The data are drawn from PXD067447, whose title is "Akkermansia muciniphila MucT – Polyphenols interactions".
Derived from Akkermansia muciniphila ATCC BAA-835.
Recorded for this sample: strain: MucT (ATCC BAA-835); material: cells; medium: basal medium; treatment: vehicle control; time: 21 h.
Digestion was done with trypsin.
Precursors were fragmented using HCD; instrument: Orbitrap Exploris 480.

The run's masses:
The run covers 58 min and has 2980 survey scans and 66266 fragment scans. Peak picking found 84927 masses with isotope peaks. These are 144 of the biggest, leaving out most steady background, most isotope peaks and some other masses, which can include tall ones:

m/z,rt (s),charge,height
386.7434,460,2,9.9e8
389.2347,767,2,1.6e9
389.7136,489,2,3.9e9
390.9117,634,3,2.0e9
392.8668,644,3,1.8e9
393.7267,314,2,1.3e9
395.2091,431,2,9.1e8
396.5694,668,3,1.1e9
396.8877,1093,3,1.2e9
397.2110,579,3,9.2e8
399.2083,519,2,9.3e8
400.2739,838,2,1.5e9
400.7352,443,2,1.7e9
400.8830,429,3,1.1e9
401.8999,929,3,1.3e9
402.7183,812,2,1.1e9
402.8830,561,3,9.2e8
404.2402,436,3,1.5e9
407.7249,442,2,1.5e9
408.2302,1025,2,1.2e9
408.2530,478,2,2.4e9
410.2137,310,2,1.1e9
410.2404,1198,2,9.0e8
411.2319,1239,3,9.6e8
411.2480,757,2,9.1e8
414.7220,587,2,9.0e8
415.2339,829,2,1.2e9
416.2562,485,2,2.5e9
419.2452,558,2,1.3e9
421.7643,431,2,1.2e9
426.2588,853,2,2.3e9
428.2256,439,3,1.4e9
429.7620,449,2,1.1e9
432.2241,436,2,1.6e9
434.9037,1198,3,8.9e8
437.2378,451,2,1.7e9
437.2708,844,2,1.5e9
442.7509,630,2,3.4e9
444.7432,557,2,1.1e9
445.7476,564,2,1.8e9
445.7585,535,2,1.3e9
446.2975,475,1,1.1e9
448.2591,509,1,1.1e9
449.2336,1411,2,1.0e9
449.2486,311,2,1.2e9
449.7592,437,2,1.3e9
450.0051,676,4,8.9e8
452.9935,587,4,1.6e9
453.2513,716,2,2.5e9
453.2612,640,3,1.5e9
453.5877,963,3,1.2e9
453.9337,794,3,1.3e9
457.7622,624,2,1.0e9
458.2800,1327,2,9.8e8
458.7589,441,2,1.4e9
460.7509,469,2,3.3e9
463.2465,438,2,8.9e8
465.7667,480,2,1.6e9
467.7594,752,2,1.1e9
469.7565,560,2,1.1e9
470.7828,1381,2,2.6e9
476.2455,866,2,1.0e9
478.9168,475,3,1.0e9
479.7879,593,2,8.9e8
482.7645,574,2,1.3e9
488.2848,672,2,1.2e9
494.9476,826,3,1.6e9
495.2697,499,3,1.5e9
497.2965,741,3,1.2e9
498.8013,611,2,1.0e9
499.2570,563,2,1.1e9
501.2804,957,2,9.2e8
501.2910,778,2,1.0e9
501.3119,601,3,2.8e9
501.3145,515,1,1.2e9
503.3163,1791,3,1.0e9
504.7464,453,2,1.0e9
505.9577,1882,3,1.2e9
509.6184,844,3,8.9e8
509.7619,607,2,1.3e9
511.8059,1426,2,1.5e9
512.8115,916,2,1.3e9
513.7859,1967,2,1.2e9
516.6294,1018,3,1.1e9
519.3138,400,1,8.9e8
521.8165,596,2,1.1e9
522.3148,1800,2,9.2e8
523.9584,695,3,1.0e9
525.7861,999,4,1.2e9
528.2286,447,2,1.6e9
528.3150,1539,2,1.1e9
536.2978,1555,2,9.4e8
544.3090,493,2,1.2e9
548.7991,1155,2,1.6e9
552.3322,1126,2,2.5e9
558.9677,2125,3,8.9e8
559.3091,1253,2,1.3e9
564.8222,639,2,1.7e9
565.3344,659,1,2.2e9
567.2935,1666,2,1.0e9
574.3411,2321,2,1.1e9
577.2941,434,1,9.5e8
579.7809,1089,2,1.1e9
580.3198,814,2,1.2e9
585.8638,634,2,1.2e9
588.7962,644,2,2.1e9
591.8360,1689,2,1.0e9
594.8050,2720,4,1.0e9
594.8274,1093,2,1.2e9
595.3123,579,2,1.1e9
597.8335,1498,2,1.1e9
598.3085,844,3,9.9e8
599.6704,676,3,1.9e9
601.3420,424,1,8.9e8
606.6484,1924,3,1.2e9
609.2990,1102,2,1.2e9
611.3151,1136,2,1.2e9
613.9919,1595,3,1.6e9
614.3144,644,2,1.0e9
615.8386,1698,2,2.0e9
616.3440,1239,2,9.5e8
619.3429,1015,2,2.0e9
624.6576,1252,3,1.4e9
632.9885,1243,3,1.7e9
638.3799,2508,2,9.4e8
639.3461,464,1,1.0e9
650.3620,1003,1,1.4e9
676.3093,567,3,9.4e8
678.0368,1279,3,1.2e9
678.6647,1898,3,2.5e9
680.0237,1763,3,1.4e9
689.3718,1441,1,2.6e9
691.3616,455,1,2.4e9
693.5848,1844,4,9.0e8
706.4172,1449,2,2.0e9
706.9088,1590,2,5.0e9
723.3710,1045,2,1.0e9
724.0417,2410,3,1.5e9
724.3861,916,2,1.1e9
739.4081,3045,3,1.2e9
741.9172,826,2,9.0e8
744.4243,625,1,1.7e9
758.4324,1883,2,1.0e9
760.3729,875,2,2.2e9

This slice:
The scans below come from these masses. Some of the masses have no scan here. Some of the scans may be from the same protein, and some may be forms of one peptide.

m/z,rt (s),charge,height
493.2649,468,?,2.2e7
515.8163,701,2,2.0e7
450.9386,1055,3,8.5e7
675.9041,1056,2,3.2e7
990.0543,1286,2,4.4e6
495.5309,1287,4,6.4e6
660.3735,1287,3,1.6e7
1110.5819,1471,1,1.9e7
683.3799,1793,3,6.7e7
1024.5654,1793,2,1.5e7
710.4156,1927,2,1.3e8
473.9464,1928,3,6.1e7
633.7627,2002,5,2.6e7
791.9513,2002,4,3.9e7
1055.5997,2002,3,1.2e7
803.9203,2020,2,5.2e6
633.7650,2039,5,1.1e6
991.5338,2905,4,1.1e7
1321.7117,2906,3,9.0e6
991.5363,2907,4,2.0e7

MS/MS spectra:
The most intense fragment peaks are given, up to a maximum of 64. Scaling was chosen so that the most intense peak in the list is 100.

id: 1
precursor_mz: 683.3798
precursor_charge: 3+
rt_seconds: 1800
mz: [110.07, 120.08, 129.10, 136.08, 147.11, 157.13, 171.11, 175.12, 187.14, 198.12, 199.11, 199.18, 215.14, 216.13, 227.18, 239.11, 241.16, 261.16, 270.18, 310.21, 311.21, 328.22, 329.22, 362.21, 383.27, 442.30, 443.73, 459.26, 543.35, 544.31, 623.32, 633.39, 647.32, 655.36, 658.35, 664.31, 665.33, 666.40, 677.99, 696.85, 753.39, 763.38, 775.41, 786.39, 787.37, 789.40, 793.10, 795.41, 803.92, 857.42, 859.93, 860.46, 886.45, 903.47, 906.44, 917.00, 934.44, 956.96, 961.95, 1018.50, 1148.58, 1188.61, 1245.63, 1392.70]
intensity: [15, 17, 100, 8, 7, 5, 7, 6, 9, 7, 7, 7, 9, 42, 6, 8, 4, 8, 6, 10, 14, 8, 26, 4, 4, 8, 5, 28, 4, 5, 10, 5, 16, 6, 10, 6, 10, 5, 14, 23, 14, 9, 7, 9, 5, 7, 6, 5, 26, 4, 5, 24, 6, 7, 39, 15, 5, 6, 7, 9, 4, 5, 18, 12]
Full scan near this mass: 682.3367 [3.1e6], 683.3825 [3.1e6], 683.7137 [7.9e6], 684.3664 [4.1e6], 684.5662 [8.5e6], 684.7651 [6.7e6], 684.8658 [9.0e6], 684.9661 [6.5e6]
Assignments:
imm F 120.08
y1-H2O 129.10
y1 147.11
internal GL 171.11
internal IT-CO 187.14
b2-H2O 198.12
b2-NH3 199.11
internal II-CO 199.18
internal IT 215.14
b2 216.13
internal II 227.18
y2 261.16
internal IIT-H2O 310.21
b3-H2O 311.21
internal IIT 328.22
b3 329.22
y3 362.21
b4 442.30
y8-NH3++ 443.73
y4 459.26
b5 543.35
y12++ 623.32
y6 647.32
y13++ 696.85
y14++ 753.39
y7 775.41
y15++ 803.92
y16++ 860.46
y8-NH3 886.45
y8 903.47
y17++ 917.00
y9 1018.50
y11 1188.61
y12 1245.63
y13 1392.70
Plausible peptides:
#1 SKIITLFGGLDQKGMPTNK: 0.99
Source protein: Uncharacterized protein (Amuc_0174, B2ULX4)

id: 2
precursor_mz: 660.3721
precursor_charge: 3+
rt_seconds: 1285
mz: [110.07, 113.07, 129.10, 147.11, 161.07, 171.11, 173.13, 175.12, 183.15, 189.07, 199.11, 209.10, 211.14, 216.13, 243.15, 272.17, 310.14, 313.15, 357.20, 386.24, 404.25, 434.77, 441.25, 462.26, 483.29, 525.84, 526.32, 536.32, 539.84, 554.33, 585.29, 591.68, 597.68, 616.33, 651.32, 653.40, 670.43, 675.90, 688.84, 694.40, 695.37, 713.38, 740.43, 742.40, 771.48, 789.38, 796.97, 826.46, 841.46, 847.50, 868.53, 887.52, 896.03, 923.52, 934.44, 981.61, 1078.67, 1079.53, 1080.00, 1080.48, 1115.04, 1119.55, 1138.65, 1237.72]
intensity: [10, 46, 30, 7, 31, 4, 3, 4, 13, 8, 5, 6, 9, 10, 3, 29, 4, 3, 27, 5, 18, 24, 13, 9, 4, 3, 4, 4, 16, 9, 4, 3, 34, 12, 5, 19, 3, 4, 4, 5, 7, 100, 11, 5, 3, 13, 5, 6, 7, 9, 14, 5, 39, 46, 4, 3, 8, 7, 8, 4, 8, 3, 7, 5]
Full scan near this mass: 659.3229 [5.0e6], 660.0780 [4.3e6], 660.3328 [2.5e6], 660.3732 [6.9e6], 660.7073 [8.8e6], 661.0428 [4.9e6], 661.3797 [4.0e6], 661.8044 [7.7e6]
Assignments:
y1-H2O 129.10
y1 147.11
a2 161.07
internal LG 171.11
internal PL-CO 183.15
b2 189.07
internal PT 199.11
internal PL 211.14
y2-H2O 216.13
internal NK 243.15
internal PPD 310.14
internal PTN 313.15
y7++ 357.20
y4-H2O 386.24
y4 404.25
internal PTNK 441.25
y9++ 462.26
internal PTNKL 554.33
y17+++ 597.68
y6 616.33
internal PTNKLV 653.40
y13++ 675.90
y7-H2O 695.37
y7 713.38
b7 742.40
y15++ 796.97
y8 826.46
b8 841.46
y16++ 847.50
y17++ 896.03
y9 923.52
y11 1138.65
y12 1237.72
Plausible peptides:
#1 GMPTNKLVSKPLPPDLGSK: 0.99
Source protein: Uncharacterized protein (Amuc_0174, B2ULX4)

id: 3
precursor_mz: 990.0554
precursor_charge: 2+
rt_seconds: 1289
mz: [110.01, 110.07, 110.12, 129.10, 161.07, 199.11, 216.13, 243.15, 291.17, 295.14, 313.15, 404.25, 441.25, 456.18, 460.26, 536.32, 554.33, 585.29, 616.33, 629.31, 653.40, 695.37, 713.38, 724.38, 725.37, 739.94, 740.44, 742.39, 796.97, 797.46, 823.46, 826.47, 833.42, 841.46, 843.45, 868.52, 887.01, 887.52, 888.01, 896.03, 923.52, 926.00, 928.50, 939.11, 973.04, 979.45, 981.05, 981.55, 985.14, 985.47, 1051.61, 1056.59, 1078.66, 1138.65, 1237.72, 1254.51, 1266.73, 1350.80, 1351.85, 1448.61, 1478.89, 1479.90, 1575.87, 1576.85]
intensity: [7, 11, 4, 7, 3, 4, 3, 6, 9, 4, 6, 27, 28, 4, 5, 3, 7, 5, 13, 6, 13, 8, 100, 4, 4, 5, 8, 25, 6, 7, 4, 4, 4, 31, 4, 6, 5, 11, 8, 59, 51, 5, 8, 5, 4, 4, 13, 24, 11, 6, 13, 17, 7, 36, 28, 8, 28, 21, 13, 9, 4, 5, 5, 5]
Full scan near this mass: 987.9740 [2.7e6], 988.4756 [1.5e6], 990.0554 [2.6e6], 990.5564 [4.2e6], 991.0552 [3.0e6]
Same neutral mass as scan 2, at another charge and at about the same time. Shared peaks include that scan's y6, y7, y8, y9, y11, y12, y15++ and y17++.
Assignments:
y1-H2O 129.10
a2 161.07
internal PT 199.11
y2-H2O 216.13
internal NK 243.15
y3 291.17
internal PTN-H2O 295.14
internal PTN 313.15
y4 404.25
internal PTNK 441.25
internal PTNKL 554.33
y6 616.33
b6 629.31
internal PTNKLV 653.40
y7-H2O 695.37
y7 713.38
b7-H2O 724.38
b7-NH3 725.37
y14++ 739.94
y14++ iso1 740.44
b7 742.39
y15++ 796.97
y15++ iso1 797.46
b8-H2O 823.46
y8 826.47
b8 841.46
y17-H2O++ 887.01
y17-NH3++ 887.52
y17++ 896.03
y9 923.52
b9 928.50
parent-H2O++ 981.05
parent-NH3++ 981.55
y10 1051.61
b10 1056.59
y11 1138.65
y12 1237.72
b12 1266.73
y13 1350.80
y14 1478.89
y14 iso1 1479.90
b15 1575.87
Plausible peptides:
#1 GMPTNKLVSKPLPPDLGSK: 0.99
Source protein: Uncharacterized protein (Amuc_0174, B2ULX4)

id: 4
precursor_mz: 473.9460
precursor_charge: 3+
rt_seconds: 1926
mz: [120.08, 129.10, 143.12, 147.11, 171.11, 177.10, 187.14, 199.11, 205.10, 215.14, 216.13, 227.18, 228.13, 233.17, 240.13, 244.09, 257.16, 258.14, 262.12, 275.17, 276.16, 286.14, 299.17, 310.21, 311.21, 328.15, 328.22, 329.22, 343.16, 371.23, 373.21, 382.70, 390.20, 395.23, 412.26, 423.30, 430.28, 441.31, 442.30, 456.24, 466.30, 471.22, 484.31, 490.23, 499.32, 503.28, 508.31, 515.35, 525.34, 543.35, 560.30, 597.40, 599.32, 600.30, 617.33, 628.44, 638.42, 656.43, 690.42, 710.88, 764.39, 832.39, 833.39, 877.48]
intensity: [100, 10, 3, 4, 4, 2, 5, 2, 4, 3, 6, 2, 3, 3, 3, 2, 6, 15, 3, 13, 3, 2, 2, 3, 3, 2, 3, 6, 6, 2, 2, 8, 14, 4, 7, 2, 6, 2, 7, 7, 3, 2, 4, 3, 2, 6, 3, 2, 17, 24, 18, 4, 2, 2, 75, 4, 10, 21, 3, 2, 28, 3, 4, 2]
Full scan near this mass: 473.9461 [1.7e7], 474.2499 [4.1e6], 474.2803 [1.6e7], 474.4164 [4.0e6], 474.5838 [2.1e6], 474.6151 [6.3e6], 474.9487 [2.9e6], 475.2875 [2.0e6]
Compared with scan 1, the neutral mass is about 628.30 Da lighter. The peaks in common include that scan's b2, b3, b4, b5 and y1. Shifted by that mass: scan 1's y8 to 275.17 (y2 here), y9 to 390.20 (y3 here), y11 to 560.30 (y5 here), y12 to 617.33 (y6 here), y13 to 764.39 (y7 here).
Assignments:
imm F 120.08
y1-H2O 129.10
internal GL-CO 143.12
y1 147.11
internal GL 171.11
internal FG-CO 177.10
internal IT-CO 187.14
b2-NH3 199.11
internal FG 205.10
internal IT 215.14
b2 216.13
internal II 227.18
internal GGL 228.13
internal DQ 244.09
y2-H2O 257.16
y2-NH3 258.14
internal FGG 262.12
y2 275.17
internal GLD 286.14
internal IIT-H2O 310.21
b3-H2O 311.21
internal IIT 328.22
b3 329.22
internal GGLD 343.16
y7++ 382.70
y3 390.20
internal IITL 441.31
b4 442.30
y4 503.28
a5 515.35
b5-H2O 525.34
b5 543.35
y5 560.30
y6-H2O 599.32
y6-NH3 600.30
y6 617.33
a6 628.44
b6-H2O 638.42
b6 656.43
y7 764.39
y8 877.48
Plausible peptides:
#1 SKIITLFGGLDQK: 0.99
Source protein: Uncharacterized protein (Amuc_0174, B2ULX4)

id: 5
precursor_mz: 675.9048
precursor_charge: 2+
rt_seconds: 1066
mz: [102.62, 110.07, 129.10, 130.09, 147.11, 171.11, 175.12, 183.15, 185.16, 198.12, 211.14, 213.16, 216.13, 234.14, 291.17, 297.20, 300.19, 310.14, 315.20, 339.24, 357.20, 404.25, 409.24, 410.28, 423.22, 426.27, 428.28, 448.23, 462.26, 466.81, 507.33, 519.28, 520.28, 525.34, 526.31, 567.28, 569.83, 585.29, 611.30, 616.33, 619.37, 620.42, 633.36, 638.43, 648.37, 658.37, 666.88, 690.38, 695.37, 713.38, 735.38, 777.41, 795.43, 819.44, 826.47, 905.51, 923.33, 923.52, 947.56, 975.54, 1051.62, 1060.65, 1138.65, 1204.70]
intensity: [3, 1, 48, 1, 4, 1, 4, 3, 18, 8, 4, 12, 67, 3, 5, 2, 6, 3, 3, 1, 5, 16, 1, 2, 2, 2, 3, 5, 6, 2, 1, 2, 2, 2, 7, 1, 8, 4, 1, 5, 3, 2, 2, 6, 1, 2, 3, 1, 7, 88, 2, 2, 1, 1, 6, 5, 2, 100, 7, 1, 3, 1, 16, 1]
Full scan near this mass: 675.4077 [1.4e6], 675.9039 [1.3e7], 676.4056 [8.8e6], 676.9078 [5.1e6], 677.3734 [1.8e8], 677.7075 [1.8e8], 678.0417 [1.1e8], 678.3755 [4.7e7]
Against scan 2, this peptide measures about 628.30 Da lighter. The peaks in common include scan 2's y4, y6, y7, y7++, y8, y9, y9++ and y11. Moved by the same mass: scan 2's b8 to 213.16 (b2 here).
Assignments:
y1-H2O 129.10
y1-NH3 130.09
y1 147.11
internal LG 171.11
internal PL-CO 183.15
a2 185.16
internal PL 211.14
b2 213.16
y2-H2O 216.13
y2 234.14
y3 291.17
internal VSK-H2O 297.20
b3 300.19
internal PPD 310.14
internal VSK 315.20
internal KPL 339.24
y7++ 357.20
y4 404.25
b4-H2O 410.28
internal LPPD 423.22
internal SKPL 426.27
b4 428.28
y9++ 462.26
b5-H2O 507.33
y5 519.28
internal PLPPD 520.28
b5 525.34
y10++ 526.31
internal PPDLGS 567.28
y11++ 569.83
y6 616.33
y12++ 619.37
b6-H2O 620.42
internal PLPPDL 633.36
b6 638.43
y7-H2O 695.37
y7 713.38
y8 826.47
y9-H2O 905.51
y9 923.52
b9 947.56
y10 1051.62
b10 1060.65
y11 1138.65
b12 1204.70
Plausible peptides:
#1 LVSKPLPPDLGSK: 0.99
Source protein: Uncharacterized protein (Amuc_0174, B2ULX4)

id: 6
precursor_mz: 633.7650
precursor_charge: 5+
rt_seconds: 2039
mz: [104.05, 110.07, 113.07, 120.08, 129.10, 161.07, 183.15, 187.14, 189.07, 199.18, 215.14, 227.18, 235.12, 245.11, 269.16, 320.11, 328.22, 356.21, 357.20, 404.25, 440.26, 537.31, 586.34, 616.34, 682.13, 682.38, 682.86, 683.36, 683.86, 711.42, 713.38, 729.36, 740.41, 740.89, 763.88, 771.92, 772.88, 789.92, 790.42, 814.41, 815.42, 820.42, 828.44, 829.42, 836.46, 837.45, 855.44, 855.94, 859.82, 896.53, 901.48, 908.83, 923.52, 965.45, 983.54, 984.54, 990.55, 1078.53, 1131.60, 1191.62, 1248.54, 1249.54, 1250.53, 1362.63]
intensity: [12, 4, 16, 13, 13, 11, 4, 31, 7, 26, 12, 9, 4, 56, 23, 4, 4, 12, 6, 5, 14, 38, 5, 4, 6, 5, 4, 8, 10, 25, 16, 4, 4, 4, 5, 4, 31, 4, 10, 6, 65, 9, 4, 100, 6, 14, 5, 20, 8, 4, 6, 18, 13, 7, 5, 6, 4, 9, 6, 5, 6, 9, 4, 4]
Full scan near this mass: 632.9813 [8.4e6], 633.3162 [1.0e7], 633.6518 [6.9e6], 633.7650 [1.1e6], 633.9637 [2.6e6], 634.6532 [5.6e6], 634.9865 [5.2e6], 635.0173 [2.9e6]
Compared with scan 3, this peptide measures about 1185.69 Da heavier. The peaks in common include scan 3's y4, y6, y7 and y9.
Assignments:
imm M 104.05
imm F 120.08
y1-H2O 129.10
a2 199.18
b2 227.18
b3 328.22
y7++ 357.20
y4 404.25
y6 616.34
y7 713.38
y26+++ 908.83
y9 923.52
Plausible peptides:
#1 IITLFGGLDQKGMPTNKLVSKPLPPDLGSK: 0.90
Source protein: Uncharacterized protein (Amuc_0174, B2ULX4)
Likely interfering peptide: GMMVNPHFFGEIPPAPR/3 at m/z 632.98, with b2 189.07, b3 320.11, y4 440.26, y5 537.31, y9 983.54

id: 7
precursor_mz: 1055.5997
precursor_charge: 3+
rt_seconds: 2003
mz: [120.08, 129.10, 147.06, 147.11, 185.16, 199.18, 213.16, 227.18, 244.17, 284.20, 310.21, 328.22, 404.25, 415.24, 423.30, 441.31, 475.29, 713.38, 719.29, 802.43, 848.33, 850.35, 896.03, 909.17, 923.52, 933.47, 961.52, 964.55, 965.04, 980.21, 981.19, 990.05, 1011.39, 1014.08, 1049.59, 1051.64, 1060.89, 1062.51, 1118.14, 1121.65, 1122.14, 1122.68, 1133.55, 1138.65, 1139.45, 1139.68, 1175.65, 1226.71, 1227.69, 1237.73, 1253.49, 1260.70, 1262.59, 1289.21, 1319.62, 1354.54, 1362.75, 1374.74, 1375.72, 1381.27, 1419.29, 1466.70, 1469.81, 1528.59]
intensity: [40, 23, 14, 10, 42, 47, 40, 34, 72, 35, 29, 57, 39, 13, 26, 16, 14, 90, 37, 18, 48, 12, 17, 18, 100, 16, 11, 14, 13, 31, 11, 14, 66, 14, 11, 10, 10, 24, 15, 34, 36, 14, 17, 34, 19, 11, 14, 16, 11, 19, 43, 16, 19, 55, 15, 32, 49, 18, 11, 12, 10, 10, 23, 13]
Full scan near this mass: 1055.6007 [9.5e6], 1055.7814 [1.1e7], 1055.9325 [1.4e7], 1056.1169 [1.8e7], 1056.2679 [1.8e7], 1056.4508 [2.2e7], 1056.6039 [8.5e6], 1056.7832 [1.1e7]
Same neutral mass as scan 6, at another charge. The peaks in common include that scan's b2, b3, y4, y7 and y9.
Assignments:
imm F 120.08
y1-H2O 129.10
y1 147.11
internal LV-CO 185.16
a2 199.18
internal LV 213.16
b2 227.18
b3-H2O 310.21
b3 328.22
y4 404.25
b4-H2O 423.30
b4 441.31
internal ITLF 475.29
y7 713.38
y17++ 896.03
y9 923.52
b18++ 964.55
y28+++ 980.21
y19++ 990.05
b19++ 1014.08
parent-H2O+++ 1049.59
y21++ 1118.14
b21++ 1121.65
y11 1138.65
y22++ 1175.65
b23++ 1226.71
y12 1237.73
y24++ 1260.70
y25++ 1289.21
y26++ 1362.75
b13 1374.74
b26++ 1381.27
y27++ 1419.29
y28++ 1469.81
Plausible peptides:
#1 IITLFGGLDQKGMPTNKLVSKPLPPDLGSK: 0.99
Source protein: Uncharacterized protein (Amuc_0174, B2ULX4)

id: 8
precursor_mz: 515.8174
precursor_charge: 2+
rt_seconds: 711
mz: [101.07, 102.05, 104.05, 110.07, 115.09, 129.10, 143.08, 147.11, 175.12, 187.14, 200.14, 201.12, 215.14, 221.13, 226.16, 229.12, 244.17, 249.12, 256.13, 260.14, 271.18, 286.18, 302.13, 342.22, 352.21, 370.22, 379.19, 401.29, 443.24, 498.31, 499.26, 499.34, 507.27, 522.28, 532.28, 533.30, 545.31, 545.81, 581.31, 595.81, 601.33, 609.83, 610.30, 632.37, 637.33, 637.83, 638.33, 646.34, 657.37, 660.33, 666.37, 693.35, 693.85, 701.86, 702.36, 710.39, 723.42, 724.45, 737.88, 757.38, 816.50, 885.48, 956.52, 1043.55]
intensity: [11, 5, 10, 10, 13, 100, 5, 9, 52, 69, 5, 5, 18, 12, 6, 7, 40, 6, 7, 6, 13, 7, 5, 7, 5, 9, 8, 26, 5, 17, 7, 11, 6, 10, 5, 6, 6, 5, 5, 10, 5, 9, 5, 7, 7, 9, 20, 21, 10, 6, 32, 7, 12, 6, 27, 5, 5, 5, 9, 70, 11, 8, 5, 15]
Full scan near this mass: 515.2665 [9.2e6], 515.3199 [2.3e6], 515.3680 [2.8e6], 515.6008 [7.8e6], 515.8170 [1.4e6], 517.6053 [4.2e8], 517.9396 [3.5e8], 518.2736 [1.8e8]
Assignments:
y1-H2O 129.10
y1 147.11
a2 187.14
b2 215.14
b3 286.18
b7++ 342.22
y5 533.30
y6 632.37
y8 816.50
Plausible peptides:
#1 TLALVGKNSK: 0.99
Source protein: Uncharacterized protein (Amuc_0174, B2ULX4)

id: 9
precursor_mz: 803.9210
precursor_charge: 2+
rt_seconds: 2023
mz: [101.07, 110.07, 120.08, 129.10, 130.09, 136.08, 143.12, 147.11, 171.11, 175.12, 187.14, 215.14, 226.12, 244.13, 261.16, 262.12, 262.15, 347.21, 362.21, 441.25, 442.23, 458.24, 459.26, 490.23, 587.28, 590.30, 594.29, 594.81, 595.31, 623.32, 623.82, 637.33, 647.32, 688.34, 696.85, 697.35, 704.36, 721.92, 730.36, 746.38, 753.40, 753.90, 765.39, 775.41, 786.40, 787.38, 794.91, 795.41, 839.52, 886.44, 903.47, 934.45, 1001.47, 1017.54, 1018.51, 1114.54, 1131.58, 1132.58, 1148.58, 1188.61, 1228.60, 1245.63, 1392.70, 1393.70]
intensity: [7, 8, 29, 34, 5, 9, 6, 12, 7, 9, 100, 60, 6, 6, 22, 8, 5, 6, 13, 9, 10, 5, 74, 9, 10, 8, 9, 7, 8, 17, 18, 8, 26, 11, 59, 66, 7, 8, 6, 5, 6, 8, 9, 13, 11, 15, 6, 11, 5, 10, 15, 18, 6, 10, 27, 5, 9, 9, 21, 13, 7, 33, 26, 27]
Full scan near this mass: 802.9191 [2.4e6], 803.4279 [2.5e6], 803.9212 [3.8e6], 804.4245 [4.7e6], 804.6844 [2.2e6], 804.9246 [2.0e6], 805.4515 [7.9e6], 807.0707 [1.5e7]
Against scan 1, the neutral mass is about 441.29 Da lighter. Shared peaks include that scan's y6, y7, y8, y9, y11, y13, y13++ and y14++.
Assignments:
imm Q 101.07
imm F 120.08
y1-H2O 129.10
y1-NH3 130.09
internal GL-CO 143.12
y1 147.11
internal GL 171.11
a2 187.14
b2 215.14
y2-NH3 244.13
y2 261.16
internal FGG 262.12
b3 362.21
y4-H2O 441.25
y4-NH3 442.23
b5-H2O 458.24
y4 459.26
y5 590.30
y11++ 594.81
y11++ iso1 595.31
b12++ 623.32
b12++ iso1 623.82
y6 647.32
y13-NH3++ 688.34
y13++ 696.85
y13++ iso1 697.35
b7 704.36
y14++ 753.40
y14++ iso1 753.90
y7 775.41
parent-H2O++ 794.91
parent-NH3++ 795.41
y8-NH3 886.44
y8 903.47
y9-NH3 1001.47
b10 1017.54
y9 1018.51
y10 1131.58
y10 iso1 1132.58
b11 1148.58
y11 1188.61
b12-NH3 1228.60
b12 1245.63
y13 1392.70
y13 iso1 1393.70
Plausible peptides:
#1 TLFGGLDQKGMPTNK: 0.99
Source protein: Uncharacterized protein (Amuc_0174, B2ULX4)

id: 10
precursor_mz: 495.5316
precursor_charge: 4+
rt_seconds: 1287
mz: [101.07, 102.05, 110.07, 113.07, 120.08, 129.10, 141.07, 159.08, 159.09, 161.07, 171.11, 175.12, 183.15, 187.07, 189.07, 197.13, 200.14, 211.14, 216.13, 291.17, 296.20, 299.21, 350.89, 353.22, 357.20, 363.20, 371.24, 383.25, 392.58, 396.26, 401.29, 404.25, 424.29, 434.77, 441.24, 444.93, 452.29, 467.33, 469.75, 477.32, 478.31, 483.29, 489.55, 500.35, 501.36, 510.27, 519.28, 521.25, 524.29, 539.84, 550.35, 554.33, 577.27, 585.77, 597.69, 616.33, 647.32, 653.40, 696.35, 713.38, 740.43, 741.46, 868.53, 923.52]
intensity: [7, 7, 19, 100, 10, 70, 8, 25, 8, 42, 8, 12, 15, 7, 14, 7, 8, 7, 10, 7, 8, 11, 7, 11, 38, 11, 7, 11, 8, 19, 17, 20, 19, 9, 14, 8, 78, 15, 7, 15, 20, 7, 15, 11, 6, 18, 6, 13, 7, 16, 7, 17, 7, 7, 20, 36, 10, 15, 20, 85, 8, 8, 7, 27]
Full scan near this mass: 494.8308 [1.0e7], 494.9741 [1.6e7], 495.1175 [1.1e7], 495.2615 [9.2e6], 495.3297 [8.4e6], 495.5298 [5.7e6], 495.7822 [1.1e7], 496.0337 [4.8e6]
The same neutral mass as scan 3, at another charge and at about the same time. Shared peaks include scan 3's y3, y4, y6, y7 and y9.
Assignments:
y1-H2O 129.10
a2 161.07
b2 189.07
y2-H2O 216.13
y3 291.17
y7++ 357.20
y4 404.25
internal PTNK 441.24
y5 519.28
internal PTNKL 554.33
y17+++ 597.69
y6 616.33
internal PTNKLV 653.40
y7 713.38
y9 923.52
Plausible peptides:
#1 GMPTNKLVSKPLPPDLGSK: 0.90
Source protein: Uncharacterized protein (Amuc_0174, B2ULX4)

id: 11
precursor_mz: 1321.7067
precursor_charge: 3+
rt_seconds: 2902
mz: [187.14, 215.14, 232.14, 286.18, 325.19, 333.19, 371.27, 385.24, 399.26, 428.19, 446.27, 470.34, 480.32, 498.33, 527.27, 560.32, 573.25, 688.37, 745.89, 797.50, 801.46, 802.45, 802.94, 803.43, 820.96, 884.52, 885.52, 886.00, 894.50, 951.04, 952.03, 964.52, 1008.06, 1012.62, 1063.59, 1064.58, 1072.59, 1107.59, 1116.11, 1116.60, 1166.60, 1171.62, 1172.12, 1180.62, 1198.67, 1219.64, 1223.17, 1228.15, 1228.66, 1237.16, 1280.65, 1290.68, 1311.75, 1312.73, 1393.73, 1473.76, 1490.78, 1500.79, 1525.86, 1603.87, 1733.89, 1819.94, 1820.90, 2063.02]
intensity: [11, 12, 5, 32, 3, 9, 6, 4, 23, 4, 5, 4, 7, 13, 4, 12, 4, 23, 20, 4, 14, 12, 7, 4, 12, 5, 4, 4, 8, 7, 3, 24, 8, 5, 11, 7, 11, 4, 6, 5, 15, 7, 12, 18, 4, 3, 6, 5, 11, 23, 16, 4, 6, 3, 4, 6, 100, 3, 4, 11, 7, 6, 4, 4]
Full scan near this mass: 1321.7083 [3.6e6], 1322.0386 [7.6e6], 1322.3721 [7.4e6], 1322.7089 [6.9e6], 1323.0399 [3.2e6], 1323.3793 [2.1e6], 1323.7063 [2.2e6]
Assignments:
a2 187.14
b2 215.14
y2 232.14
b3 286.18
internal PLN 325.19
y3 333.19
a4 371.27
b4 399.26
internal PLNC 428.19
y4 446.27
a5 470.34
b5-H2O 480.32
b5 498.33
internal PLNCV 527.27
y5 560.32
y6 688.37
y13++ 745.89
b8 797.50
y7 801.46
y14++ 802.45
b16++ 820.96
b9 884.52
b17-NH3++ 886.00
b17++ 894.50
b18++ 951.04
y8 964.52
b19++ 1008.06
b10 1012.62
y9 1063.59
b20++ 1072.59
b21-NH3++ 1107.59
b21++ 1116.11
y10 1166.60
b22-H2O++ 1171.62
b22-NH3++ 1172.12
b22++ 1180.62
b12 1198.67
b23-H2O++ 1228.15
b23-NH3++ 1228.66
b23++ 1237.16
y11 1280.65
b13 1311.75
y12 1393.73
y13-NH3 1473.76
y13 1490.78
y14 1603.87
y16 1819.94
y18 2063.02
Plausible peptides:
#1 TLALVGKNSKGELTLDFINESELPLNCVYIQNLTGR: 0.99
Source protein: Uncharacterized protein (Amuc_0174, B2ULX4)

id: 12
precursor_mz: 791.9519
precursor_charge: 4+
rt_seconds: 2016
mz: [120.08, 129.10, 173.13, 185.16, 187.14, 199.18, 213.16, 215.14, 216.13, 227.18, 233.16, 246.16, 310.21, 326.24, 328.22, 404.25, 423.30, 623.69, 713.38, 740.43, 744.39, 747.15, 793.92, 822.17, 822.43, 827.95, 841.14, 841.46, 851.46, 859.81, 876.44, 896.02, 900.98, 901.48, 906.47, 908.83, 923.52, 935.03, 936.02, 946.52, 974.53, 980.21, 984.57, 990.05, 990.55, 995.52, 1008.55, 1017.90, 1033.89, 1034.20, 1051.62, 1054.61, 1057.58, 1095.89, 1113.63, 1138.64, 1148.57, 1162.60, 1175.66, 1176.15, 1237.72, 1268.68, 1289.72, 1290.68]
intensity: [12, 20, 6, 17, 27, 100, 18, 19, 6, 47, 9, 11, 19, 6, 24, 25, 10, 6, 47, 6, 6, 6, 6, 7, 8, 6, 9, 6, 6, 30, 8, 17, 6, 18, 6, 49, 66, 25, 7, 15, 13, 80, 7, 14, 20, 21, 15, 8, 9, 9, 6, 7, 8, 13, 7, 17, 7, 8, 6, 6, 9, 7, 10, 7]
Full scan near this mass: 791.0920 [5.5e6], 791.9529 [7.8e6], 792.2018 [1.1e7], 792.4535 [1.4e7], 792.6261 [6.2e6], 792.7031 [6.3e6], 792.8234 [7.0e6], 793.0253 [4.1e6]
Same neutral mass as scan 7, in a different charge state and at about the same time. Shared peaks include that scan's y4, y7, y9, y11, y12, y17++, y19++ and y28+++.
Assignments:
imm F 120.08
y1-H2O 129.10
internal LV-CO 185.16
internal IT-CO 187.14
a2 199.18
internal LV 213.16
internal IT 215.14
y2-H2O 216.13
b2 227.18
b3-H2O 310.21
b3 328.22
y4 404.25
b4-H2O 423.30
y7 713.38
y25+++ 859.81
y17++ 896.02
y26+++ 908.83
y9 923.52
y27+++ 946.52
y28+++ 980.21
y19++ 990.05
y19++ iso1 990.55
y29+++ 1017.90
y10 1051.62
b20++ 1057.58
y11 1138.64
y12 1237.72
Plausible peptides:
#1 IITLFGGLDQKGMPTNKLVSKPLPPDLGSK: 0.90
Source protein: Uncharacterized protein (Amuc_0174, B2ULX4)

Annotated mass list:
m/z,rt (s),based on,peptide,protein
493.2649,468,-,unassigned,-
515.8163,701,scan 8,TLALVGKNSK,Uncharacterized protein (B2ULX4)
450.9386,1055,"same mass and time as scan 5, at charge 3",LVSKPLPPDLGSK,Uncharacterized protein (B2ULX4)
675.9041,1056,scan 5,LVSKPLPPDLGSK,Uncharacterized protein (B2ULX4)
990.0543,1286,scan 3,GMPTNKLVSKPLPPDLGSK,Uncharacterized protein (B2ULX4)
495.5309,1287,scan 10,GMPTNKLVSKPLPPDLGSK,Uncharacterized protein (B2ULX4)
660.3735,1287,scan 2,GMPTNKLVSKPLPPDLGSK,Uncharacterized protein (B2ULX4)
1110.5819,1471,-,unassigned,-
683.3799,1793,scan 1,SKIITLFGGLDQKGMPTNK,Uncharacterized protein (B2ULX4)
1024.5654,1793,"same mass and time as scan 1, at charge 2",SKIITLFGGLDQKGMPTNK,Uncharacterized protein (B2ULX4)
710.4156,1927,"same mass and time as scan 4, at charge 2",SKIITLFGGLDQK,Uncharacterized protein (B2ULX4)
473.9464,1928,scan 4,SKIITLFGGLDQK,Uncharacterized protein (B2ULX4)
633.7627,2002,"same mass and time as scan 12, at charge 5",IITLFGGLDQKGMPTNKLVSKPLPPDLGSK,Uncharacterized protein (B2ULX4)
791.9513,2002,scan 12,IITLFGGLDQKGMPTNKLVSKPLPPDLGSK,Uncharacterized protein (B2ULX4)
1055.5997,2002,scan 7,IITLFGGLDQKGMPTNKLVSKPLPPDLGSK,Uncharacterized protein (B2ULX4)
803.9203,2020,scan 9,TLFGGLDQKGMPTNK,Uncharacterized protein (B2ULX4)
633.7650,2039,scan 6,IITLFGGLDQKGMPTNKLVSKPLPPDLGSK,Uncharacterized protein (B2ULX4)
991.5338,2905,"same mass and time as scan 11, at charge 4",TLALVGKNSKGELTLDFINESELPLNCVYIQNLTGR,Uncharacterized protein (B2ULX4)
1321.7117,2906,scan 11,TLALVGKNSKGELTLDFINESELPLNCVYIQNLTGR,Uncharacterized protein (B2ULX4)
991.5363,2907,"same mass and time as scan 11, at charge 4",TLALVGKNSKGELTLDFINESELPLNCVYIQNLTGR,Uncharacterized protein (B2ULX4)

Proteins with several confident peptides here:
- Scans 1, 2, 3, 4, 5, 6, 7, 8, 9, 10, 11 and 12: 8 peptides of Uncharacterized protein (Amuc_0174, B2ULX4). These scans cover residues 113-180 of its 285 residues.